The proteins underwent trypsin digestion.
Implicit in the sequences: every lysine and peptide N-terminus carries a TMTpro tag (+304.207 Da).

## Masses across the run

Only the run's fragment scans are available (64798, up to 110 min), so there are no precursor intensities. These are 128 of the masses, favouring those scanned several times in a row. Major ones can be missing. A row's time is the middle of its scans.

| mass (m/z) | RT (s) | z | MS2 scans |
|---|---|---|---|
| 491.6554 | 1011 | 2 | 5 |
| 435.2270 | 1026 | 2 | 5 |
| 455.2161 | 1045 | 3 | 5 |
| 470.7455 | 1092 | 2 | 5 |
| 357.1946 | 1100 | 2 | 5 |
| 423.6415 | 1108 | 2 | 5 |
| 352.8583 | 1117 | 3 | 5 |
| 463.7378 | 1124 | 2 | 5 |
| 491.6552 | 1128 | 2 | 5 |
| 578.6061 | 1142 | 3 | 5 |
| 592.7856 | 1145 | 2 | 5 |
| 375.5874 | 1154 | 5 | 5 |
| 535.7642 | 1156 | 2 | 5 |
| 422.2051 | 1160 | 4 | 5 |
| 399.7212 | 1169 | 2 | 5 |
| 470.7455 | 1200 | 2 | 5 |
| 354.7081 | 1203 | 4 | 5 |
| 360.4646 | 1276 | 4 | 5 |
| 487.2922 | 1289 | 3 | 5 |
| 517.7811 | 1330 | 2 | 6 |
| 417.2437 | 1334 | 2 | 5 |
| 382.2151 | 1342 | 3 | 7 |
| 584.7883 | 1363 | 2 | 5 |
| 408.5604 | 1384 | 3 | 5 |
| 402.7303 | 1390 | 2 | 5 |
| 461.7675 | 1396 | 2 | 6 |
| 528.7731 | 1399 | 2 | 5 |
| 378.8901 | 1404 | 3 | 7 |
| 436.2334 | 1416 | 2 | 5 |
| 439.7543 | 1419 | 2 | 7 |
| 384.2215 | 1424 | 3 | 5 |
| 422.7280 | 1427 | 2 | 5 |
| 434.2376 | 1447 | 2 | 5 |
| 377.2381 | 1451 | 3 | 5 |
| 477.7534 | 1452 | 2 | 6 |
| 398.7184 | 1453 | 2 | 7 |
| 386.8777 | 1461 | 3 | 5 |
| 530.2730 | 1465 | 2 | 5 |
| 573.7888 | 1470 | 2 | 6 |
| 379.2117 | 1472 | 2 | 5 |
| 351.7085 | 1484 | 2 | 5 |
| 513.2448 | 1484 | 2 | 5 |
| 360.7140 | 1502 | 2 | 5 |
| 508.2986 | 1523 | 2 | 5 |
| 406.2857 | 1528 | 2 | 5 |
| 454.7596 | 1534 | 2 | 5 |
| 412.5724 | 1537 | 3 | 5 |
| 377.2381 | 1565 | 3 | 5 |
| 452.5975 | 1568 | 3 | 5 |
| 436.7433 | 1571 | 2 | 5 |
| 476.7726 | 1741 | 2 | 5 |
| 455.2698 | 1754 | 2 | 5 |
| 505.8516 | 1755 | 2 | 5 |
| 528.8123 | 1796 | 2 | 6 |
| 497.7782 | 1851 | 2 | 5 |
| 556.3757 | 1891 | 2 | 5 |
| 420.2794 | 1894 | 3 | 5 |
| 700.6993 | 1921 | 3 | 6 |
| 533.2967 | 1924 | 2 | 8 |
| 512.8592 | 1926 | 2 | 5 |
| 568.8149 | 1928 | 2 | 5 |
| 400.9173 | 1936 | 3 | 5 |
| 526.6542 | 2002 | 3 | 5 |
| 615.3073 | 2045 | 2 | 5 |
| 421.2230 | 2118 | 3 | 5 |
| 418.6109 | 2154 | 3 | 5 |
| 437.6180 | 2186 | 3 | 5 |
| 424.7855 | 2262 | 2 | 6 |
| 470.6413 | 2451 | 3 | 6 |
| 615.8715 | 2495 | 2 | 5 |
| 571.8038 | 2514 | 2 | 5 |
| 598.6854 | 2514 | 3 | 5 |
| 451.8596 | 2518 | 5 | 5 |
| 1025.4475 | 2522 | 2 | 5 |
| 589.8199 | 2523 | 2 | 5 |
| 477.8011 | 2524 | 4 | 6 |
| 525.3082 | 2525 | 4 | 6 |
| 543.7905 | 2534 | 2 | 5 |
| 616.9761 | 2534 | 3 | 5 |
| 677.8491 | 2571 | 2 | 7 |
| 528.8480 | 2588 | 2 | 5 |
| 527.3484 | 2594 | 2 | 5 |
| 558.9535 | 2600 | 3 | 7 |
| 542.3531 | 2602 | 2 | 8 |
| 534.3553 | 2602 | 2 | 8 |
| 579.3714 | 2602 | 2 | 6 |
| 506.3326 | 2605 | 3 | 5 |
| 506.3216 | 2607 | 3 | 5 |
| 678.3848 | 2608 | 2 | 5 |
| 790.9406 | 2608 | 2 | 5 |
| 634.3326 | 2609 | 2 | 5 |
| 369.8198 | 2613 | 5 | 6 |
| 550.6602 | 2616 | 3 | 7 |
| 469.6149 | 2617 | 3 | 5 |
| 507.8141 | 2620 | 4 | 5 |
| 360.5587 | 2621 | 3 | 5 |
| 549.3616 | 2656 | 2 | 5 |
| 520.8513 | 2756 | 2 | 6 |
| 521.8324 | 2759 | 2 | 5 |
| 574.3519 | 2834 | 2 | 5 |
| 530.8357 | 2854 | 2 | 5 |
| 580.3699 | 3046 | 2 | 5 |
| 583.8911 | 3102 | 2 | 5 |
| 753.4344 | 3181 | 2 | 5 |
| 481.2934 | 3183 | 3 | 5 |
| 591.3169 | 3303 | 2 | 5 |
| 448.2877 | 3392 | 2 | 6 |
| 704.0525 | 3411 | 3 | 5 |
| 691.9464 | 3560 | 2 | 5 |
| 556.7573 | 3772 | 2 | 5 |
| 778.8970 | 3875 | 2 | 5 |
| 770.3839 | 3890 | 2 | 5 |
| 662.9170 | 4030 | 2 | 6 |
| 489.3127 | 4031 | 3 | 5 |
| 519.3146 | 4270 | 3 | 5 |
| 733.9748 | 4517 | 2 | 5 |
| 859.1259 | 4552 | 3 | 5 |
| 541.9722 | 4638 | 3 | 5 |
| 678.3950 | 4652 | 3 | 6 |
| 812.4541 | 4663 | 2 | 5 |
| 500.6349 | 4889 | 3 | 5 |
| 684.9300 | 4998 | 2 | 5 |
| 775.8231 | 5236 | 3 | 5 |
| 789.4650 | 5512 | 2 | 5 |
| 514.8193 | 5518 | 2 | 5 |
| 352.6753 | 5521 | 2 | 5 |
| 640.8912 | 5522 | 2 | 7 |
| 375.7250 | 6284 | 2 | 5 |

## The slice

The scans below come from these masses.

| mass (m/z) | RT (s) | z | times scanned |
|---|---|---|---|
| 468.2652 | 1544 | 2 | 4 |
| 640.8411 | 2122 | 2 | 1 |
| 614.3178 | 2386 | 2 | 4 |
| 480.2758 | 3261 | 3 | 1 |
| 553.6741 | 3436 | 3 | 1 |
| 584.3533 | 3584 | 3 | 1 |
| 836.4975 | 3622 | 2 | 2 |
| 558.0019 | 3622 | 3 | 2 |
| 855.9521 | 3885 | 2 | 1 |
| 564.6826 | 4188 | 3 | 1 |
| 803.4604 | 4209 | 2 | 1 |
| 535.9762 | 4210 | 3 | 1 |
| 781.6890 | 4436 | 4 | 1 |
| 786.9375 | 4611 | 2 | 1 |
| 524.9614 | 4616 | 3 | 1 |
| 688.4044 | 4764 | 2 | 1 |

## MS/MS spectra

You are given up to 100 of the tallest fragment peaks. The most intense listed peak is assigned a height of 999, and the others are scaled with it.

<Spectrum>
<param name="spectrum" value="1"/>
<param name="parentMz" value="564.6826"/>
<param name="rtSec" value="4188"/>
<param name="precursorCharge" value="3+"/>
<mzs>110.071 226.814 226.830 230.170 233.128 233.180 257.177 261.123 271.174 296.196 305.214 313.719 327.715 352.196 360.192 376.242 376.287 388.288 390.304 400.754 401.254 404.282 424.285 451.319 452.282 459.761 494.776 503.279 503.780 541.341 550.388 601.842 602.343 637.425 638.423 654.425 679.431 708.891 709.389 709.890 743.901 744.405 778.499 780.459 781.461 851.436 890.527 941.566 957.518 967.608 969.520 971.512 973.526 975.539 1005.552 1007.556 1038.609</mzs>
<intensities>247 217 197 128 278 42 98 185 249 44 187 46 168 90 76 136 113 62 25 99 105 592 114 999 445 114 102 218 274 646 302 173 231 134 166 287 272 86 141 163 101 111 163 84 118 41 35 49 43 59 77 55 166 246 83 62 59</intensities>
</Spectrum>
Annotation: imm. H (110.071), int. PY-CO (233.128), int. PY (261.123), b2 2+ (271.174), whole tag (305.214), b3 2+ (327.715), int. PYV (360.192), b4 2+ (376.242), a1 (376.287), b1 (404.282), y1 (451.319), b2 (541.341), y2 (550.388), b3 (654.425), y3 (679.431), y4 (778.499), y5 (941.566), y6 (1038.609)
Sequences that fit:
* VHLPYVEVK, 0.99

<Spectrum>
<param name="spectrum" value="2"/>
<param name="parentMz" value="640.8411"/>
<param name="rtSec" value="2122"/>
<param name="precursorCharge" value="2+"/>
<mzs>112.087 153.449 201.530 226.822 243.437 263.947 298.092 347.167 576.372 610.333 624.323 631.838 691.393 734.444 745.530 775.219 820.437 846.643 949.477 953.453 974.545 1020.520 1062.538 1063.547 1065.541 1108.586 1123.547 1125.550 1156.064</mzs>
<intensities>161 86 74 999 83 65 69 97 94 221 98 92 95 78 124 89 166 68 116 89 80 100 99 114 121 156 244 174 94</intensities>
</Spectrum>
Annotation: no ion series assigned
Sequences that fit: unassigned

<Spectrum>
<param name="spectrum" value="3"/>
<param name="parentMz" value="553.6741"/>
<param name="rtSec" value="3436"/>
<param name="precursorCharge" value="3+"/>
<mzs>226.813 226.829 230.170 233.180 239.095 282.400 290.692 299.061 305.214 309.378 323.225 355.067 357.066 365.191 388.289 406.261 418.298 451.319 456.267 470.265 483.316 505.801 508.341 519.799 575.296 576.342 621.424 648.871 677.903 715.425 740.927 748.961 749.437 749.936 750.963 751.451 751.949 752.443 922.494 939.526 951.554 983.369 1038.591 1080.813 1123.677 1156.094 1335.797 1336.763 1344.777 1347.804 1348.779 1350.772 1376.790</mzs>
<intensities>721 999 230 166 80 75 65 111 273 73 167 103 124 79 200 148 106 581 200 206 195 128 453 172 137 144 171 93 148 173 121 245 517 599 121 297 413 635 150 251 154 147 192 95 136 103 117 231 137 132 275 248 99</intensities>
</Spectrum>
Annotation: whole tag (305.214), y1 (451.319), b5 2+ (470.265), y2 (508.341), b6 2+ (519.799), b7 2+ (576.342), y3 (621.424), b5-NH3 (922.494), b5 (939.526), b6 (1038.591)
Sequences that fit:
* RVYSEVLGK, 0.95

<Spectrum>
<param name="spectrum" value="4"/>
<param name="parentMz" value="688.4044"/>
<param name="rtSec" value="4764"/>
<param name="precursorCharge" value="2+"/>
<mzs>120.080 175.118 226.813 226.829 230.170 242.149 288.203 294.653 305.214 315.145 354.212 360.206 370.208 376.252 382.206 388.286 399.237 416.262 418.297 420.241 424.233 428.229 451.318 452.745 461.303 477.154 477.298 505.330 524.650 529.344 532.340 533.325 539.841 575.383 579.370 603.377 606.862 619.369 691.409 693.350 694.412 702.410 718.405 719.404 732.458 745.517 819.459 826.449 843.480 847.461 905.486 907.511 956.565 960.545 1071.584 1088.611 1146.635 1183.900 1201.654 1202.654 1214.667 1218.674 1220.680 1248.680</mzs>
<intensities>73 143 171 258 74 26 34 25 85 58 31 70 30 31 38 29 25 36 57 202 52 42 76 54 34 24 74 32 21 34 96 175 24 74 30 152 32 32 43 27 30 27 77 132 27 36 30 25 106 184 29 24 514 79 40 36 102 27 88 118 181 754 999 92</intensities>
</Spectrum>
Annotation: y1 (175.118), y2 (288.203), whole tag (305.214), int. QLQ (370.208), y3-NH3 (399.237), y3 (416.262), b1 (420.241), int. IWQ (428.229), a2 (505.330), y4 (529.344), b2 (533.325), a3 (691.409), b3 (719.404), y6-NH3 (826.449), y6 (843.480), b4 (847.461), y7 (956.565), b5 (960.545), b6-NH3 (1071.584), b6 (1088.611)
Sequences that fit:
* DIWQLQLR, 0.99

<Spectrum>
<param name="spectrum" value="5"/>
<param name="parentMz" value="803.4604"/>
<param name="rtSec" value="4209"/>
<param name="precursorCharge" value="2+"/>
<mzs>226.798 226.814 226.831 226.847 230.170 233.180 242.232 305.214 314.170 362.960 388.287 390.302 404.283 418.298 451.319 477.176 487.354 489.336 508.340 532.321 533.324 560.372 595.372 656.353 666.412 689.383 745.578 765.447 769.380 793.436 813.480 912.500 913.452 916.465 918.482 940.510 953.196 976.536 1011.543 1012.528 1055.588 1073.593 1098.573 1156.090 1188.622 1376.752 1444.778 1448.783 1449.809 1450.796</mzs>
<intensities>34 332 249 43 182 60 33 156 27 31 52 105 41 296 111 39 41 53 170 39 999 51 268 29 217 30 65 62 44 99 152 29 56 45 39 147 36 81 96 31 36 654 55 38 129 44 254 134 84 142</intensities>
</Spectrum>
Annotation: whole tag (305.214), a1 (390.302), b1 (418.298), y1 (451.319), y2 (508.340), b2 (533.324), y3 (595.372), y4 (666.412), a4 (765.447), b4 (793.436), y5 (813.480), b5 (940.510), y6 (976.536), b6 (1011.543), y7-H2O (1055.588), y7 (1073.593), b7 (1098.573), y8 (1188.622)
Sequences that fit:
* LDPYFASGK, 0.99

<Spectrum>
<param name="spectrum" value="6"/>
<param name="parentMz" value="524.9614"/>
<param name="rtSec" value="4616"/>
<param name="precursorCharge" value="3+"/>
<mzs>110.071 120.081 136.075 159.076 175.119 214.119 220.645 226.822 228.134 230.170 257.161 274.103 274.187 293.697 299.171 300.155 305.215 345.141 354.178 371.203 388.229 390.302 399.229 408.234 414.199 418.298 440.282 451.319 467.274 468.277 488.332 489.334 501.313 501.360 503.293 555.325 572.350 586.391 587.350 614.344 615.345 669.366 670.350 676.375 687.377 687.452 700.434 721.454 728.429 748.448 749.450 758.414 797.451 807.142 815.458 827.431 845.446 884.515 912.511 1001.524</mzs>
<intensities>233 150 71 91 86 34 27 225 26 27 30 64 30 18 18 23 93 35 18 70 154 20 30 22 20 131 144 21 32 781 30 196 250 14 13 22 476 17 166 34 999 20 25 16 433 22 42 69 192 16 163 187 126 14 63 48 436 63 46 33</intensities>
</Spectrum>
Annotation: imm. F (120.081), imm. Y (136.075), int. SA (159.076), y1 (175.119), int. NV (214.119), int. LN (228.134), y2-NH3 (257.161), int. SAD (274.103), y2 (274.187), int. ALN (299.171), int. DAL (300.155), whole tag (305.215), int. SADA (345.141), y3-NH3 (371.203), y3 (388.229), int. DALN (414.199), a1 (440.282), b1 (468.277), y4 (501.313), y5-NH3 (555.325), y5 (572.350), a2 (587.350), b2 (615.345), y6-H2O (669.366), y6-NH3 (670.350), y6 (687.377), a3 (700.434), b3 (728.429), y7 (758.414), b4-H2O (797.451), b4 (815.458), y8-H2O (827.431), y8 (845.446), b6 (1001.524)
Sequences that fit:
* YFISADALNVR, 0.99

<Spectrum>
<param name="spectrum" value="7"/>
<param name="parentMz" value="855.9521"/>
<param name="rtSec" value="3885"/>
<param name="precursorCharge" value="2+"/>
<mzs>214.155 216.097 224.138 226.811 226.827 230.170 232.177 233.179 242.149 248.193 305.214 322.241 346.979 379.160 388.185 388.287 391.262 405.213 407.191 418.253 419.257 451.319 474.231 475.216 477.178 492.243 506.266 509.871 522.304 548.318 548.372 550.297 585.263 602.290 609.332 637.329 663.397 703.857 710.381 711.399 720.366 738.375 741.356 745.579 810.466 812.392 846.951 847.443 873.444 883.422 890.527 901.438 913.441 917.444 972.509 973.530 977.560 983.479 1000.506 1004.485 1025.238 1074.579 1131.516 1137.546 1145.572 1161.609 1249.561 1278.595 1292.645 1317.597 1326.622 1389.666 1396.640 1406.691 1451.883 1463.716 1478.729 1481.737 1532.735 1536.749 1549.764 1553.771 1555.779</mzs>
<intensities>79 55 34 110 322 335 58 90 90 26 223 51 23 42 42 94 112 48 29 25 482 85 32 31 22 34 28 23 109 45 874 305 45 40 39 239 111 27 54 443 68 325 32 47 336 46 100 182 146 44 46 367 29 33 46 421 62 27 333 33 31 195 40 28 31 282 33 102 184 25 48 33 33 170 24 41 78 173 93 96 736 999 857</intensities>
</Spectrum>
Annotation: whole tag (305.214), a1 (391.262), b1 (419.257), y1 (451.319), a2 (522.304), b2 (550.297), a3 (609.332), b3 (637.329), a4 (710.381), y3 (711.399), b4-H2O (720.366), b4 (738.375), y4 (810.466), precursor-H2O 2+ (846.951), precursor-NH3 2+ (847.443), a5 (873.444), b5-H2O (883.422), b5 (901.438), a6 (972.509), y5 (973.530), b6-NH3 (983.479), b6 (1000.506), y6 (1074.579), y7 (1161.609), y8 (1292.645)
Sequences that fit:
* NMSTYVD[Dehydrated]YK, 0.90

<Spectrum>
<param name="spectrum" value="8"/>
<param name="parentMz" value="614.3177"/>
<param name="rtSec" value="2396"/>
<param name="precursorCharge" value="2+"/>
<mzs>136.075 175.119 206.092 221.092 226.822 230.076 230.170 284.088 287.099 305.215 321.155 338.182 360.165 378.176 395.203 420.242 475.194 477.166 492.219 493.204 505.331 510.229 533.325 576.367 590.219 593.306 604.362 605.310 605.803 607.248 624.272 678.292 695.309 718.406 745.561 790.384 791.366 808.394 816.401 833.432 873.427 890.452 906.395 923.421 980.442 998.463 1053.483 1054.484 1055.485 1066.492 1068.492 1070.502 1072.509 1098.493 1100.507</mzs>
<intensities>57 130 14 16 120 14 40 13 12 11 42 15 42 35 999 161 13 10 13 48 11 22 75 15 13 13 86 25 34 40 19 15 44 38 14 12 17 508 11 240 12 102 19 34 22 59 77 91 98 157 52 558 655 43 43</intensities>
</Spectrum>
Annotation: imm. Y (136.075), y1 (175.119), int. GY (221.092), int. ND (230.076), int. NDG (287.099), whole tag (305.215), y2-NH3 (321.155), y2 (338.182), y3-NH3 (378.176), y3 (395.203), b1 (420.242), y4-H2O (492.219), y4-NH3 (493.204), a2 (505.331), y4 (510.229), b2 (533.325), a3 (576.367), b3 (604.362), precursor-H2O 2+ (605.310), precursor-NH3 2+ (605.803), y5-NH3 (607.248), y5 (624.272), y6 (695.309), b4 (718.406), y7-H2O (790.384), y7-NH3 (791.366), y7 (808.394), b5-NH3 (816.401), b5 (833.432), b6-NH3 (873.427), b6 (890.452)
Sequences that fit:
* DLANDGYR, 0.99

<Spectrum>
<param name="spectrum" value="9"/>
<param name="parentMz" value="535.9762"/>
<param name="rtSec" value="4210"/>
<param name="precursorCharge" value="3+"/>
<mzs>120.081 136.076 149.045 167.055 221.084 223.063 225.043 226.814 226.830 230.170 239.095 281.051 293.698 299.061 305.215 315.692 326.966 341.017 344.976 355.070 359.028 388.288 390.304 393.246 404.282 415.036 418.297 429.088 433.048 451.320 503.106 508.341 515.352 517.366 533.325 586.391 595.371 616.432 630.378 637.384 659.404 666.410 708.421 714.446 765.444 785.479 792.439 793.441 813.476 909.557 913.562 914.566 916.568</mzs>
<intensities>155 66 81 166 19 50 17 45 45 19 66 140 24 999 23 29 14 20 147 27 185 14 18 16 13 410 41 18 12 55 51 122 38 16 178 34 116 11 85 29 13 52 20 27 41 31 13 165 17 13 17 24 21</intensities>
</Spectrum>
The same neutral mass as scan 5, at another charge and at about the same time. Shared peaks include that scan's b1, b2, b4, y1, y2, y3, y4 and y5.
Annotation: imm. F (120.081), imm. Y (136.076), whole tag (305.215), a1 (390.304), b1 (418.297), y1 (451.320), y2 (508.341), b2 (533.325), y3 (595.371), b3 (630.378), y4 (666.410), a4 (765.444), b4 (793.441), y5 (813.476)
Sequences that fit:
* LDPYFASGK, 0.99

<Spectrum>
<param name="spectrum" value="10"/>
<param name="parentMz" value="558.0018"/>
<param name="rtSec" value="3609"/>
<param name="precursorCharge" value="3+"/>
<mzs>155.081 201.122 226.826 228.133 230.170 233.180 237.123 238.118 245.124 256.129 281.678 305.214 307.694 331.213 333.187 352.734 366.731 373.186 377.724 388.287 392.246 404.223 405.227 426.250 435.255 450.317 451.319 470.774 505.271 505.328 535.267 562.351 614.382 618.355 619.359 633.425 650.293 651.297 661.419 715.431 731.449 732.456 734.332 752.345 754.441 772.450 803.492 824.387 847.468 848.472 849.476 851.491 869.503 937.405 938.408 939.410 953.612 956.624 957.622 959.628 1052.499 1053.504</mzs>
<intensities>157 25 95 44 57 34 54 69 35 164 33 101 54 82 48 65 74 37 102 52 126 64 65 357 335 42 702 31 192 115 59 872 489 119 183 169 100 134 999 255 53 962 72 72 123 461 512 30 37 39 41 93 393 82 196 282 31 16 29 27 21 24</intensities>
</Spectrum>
Annotation: int. PG (155.081), int. GVA (228.133), int. PGT-H2O (238.118), int. PGT (256.129), whole tag (305.214), y2 2+ (307.694), y4-H2O 2+ (377.724), b1 (392.246), y5-H2O 2+ (426.250), y5 2+ (435.255), y1 (451.319), y6 2+ (470.774), b2 (505.328), b3 (562.351), y2 (614.382), a4 (633.425), b4 (661.419), y3 (715.431), b5 (732.456), y4-H2O (754.441), y4 (772.450), b6 (803.492), y5-H2O (851.491), y5 (869.503)
Sequences that fit:
* SLGVAAPGTYK, 0.99

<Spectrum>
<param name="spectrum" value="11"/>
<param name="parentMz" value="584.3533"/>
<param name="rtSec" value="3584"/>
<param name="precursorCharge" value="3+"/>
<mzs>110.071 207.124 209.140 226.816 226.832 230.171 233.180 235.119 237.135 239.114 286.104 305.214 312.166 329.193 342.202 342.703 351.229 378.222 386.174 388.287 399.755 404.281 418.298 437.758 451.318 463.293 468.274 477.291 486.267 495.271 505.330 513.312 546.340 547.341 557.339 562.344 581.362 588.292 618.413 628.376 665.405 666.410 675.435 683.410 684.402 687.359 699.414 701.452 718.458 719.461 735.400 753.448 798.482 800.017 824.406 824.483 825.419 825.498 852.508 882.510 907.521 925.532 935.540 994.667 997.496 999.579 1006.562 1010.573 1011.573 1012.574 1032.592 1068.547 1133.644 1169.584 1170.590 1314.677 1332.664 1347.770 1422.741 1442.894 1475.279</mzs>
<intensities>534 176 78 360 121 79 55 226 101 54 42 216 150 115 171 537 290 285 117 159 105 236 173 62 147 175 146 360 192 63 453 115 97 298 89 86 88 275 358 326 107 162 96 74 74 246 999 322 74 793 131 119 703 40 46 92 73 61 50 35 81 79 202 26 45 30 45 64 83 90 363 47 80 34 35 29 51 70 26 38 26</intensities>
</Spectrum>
Annotation: imm. H (110.071), int. PH-CO (207.124), int. HV-CO (209.140), int. PH (235.119), int. HV (237.135), whole tag (305.214), b1 (404.281), y9 2+ (468.274), b6 2+ (477.291), b2 (505.330), y5 (557.339), b8 2+ (562.344), b3 (618.413), y6 (628.376), y7 (699.414), b4-H2O (701.452), b4 (719.461), y8 (798.482), y9 (935.540), y10 (1032.592), y11 (1133.644), y13 (1347.770)
Sequences that fit:
* VTITPHVAAITRPA, 0.99

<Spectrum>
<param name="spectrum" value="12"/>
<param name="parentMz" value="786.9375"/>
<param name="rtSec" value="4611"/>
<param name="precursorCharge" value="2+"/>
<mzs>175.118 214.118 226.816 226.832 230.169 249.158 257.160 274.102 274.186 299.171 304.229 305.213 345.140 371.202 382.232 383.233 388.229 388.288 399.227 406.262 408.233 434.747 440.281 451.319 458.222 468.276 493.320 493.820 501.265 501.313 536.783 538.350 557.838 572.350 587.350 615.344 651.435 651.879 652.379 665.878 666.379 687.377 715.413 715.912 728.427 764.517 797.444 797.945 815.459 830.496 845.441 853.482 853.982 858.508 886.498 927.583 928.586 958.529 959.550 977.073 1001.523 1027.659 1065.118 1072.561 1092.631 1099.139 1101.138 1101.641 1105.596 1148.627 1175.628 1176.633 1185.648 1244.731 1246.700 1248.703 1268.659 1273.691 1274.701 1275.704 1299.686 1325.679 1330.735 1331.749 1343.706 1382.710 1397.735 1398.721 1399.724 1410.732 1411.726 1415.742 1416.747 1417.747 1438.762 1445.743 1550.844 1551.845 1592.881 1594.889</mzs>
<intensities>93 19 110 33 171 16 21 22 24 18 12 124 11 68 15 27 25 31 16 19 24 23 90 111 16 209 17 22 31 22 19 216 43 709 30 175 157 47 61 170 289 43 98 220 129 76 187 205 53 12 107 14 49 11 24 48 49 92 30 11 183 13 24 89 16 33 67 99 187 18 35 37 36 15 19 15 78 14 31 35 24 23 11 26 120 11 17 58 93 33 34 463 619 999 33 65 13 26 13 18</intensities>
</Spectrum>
The same neutral mass as scan 6, at another charge and at about the same time. The peaks in common include that scan's b6, y1, y2, y3, y4, y5, y6 and y8.
Annotation: y1 (175.118), y2-NH3 (257.160), int. SAD (274.102), y2 (274.186), int. ALN (299.171), whole tag (305.213), int. SADA (345.140), y3-NH3 (371.202), y3 (388.229), a1 (440.281), b1 (468.276), y4 (501.313), y5 (572.350), a2 (587.350), b2 (615.344), y6 (687.377), b3 (728.427), b4-H2O (797.444), b4 (815.459), y8 (845.441), a5 (858.508), b5 (886.498), y9 (958.529), b6 (1001.523), b7 (1072.561), y10 (1105.596), b8 (1185.648), b9 (1299.686)
Sequences that fit:
* YFISADALNVR, 0.99

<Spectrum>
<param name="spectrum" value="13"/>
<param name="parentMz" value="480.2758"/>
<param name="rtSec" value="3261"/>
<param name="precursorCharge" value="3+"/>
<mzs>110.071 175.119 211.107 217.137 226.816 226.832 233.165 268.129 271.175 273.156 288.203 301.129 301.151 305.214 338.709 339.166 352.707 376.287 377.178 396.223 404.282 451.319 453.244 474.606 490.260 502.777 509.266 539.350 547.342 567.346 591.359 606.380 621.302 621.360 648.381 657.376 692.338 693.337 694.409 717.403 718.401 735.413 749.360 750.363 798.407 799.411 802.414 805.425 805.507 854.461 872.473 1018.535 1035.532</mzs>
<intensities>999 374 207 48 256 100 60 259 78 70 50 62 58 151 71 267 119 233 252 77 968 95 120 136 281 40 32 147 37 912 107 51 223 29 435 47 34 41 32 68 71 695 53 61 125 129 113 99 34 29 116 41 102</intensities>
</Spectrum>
Annotation: imm. H (110.071), y1 (175.119), y2-NH3 (271.175), y2 (288.203), int. YH (301.129), int. SGGV (301.151), whole tag (305.214), b3 2+ (352.707), a1 (376.287), b4 2+ (396.223), b1 (404.282), b6 2+ (453.244), b7 2+ (502.777), y9-H2O 2+ (509.266), a2 (539.350), b2 (567.346), y5 (591.359), y6 (648.381), y7-H2O (717.403), y7 (735.413), y8-H2O (854.461), y8 (872.473), y9 (1035.532)
Sequences that fit:
* VYHSGGVFLR, 0.99

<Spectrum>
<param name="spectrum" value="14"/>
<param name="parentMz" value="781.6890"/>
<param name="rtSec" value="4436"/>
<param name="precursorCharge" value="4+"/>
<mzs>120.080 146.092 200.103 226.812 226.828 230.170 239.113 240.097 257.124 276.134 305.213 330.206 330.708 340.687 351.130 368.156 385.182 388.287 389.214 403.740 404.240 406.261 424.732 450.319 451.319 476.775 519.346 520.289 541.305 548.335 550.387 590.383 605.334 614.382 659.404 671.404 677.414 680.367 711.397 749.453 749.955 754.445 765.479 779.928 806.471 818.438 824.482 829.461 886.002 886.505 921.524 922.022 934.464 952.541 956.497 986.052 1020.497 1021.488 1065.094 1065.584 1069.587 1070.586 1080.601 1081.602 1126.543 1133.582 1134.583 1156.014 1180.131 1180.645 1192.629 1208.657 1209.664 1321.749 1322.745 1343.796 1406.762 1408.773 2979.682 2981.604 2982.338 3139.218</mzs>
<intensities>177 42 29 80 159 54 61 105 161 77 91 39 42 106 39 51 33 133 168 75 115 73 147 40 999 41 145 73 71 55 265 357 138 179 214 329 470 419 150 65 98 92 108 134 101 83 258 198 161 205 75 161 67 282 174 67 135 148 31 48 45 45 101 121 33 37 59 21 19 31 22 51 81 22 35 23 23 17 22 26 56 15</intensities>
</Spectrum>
Annotation: no ion series assigned
Sequences that fit: no peptide assigned
Several fragments fit a peptide of similar m/z: TIASFQQQLSDM[Oxidation]GYK [z=3] - y1 (451.319), b2 (519.346), b3 (590.383), y2 (614.382), y3 (671.404), b4 (677.414), y4 (818.438), b5 (824.482), b6 (952.541), y6 (1020.497), b7 (1080.601), y7 (1133.582), b8 (1208.657), b9 (1321.749), b10 (1408.773)

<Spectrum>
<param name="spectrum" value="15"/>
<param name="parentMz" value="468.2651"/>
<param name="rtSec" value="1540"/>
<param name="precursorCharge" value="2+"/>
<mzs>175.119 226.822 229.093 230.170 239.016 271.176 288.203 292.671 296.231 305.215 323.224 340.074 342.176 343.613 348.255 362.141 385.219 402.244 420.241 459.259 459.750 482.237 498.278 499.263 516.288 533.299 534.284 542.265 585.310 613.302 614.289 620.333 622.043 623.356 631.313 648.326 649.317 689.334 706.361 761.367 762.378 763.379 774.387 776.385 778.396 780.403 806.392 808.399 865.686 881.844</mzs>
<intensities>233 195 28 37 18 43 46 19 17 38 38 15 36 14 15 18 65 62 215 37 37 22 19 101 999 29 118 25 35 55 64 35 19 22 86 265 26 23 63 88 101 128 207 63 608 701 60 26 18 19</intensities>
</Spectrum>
Annotation: y1 (175.119), int. GGGG (229.093), y2-NH3 (271.176), y2 (288.203), whole tag (305.215), y4-NH3 (385.219), y4 (402.244), b1 (420.241), precursor-NH3 2+ (459.750), y6-NH3 (499.263), y6 (516.288), b3 (534.284), a5 (620.333), b5 (648.326)
Sequences that fit:
* DGGGGLR, 0.98

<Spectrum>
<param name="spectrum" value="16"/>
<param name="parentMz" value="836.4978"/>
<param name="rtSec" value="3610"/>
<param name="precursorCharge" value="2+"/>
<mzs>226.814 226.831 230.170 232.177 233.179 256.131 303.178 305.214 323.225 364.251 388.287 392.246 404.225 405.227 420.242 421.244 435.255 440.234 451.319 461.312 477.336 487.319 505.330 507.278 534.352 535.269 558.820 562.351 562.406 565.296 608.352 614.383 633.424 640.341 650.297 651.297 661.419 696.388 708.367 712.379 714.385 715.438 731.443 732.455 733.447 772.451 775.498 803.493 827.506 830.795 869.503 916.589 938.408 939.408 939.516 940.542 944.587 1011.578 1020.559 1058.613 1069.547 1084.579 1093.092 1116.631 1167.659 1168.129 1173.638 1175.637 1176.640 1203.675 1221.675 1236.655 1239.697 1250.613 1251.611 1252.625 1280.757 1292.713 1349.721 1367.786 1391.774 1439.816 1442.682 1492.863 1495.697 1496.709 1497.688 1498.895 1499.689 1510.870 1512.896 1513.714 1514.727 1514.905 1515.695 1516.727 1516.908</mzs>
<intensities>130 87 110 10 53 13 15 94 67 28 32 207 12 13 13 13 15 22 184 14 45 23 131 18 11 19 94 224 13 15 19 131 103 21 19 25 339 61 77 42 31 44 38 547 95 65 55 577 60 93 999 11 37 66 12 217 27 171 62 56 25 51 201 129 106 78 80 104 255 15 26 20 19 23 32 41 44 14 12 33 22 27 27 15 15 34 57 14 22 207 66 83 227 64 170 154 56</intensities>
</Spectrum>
Same neutral mass as scan 10, at another charge and at about the same time. Recurring here: that scan's b4, b5, b6, y1, y2, y4, y5 and y5 2+.
Annotation: int. PGT (256.131), whole tag (305.214), a1 (364.251), b1 (392.246), y5 2+ (435.255), y1 (451.319), a2 (477.336), b2-H2O (487.319), b2 (505.330), a3 (534.352), b3 (562.351), y2 (614.383), a4 (633.424), b4 (661.419), b5 (732.455), y4 (772.451), a6 (775.498), b6 (803.493), y5 (869.503), y6 (940.542), y7 (1011.578), b9 (1058.613), y9 (1167.659), b10-H2O (1203.675), b10 (1221.675), y10 (1280.757)
Sequences that fit:
* SLGVAAPGTYK, 0.99

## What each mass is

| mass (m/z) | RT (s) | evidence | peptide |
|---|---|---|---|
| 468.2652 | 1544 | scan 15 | DGGGGLR |
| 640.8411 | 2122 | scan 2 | unassigned |
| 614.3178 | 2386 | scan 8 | DLANDGYR |
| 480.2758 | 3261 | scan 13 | VYHSGGVFLR |
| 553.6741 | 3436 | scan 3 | RVYSEVLGK |
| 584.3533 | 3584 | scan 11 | VTITPHVAAITRPA |
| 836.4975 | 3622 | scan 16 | SLGVAAPGTYK |
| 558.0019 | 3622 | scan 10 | SLGVAAPGTYK |
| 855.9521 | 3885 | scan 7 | NMSTYVD[Dehydrated]YK |
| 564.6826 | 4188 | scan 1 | VHLPYVEVK |
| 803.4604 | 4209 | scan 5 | LDPYFASGK |
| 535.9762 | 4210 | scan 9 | LDPYFASGK |
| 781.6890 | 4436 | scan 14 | unassigned |
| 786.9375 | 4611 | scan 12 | YFISADALNVR |
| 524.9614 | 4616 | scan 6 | YFISADALNVR |
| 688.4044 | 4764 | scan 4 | DIWQLQLR |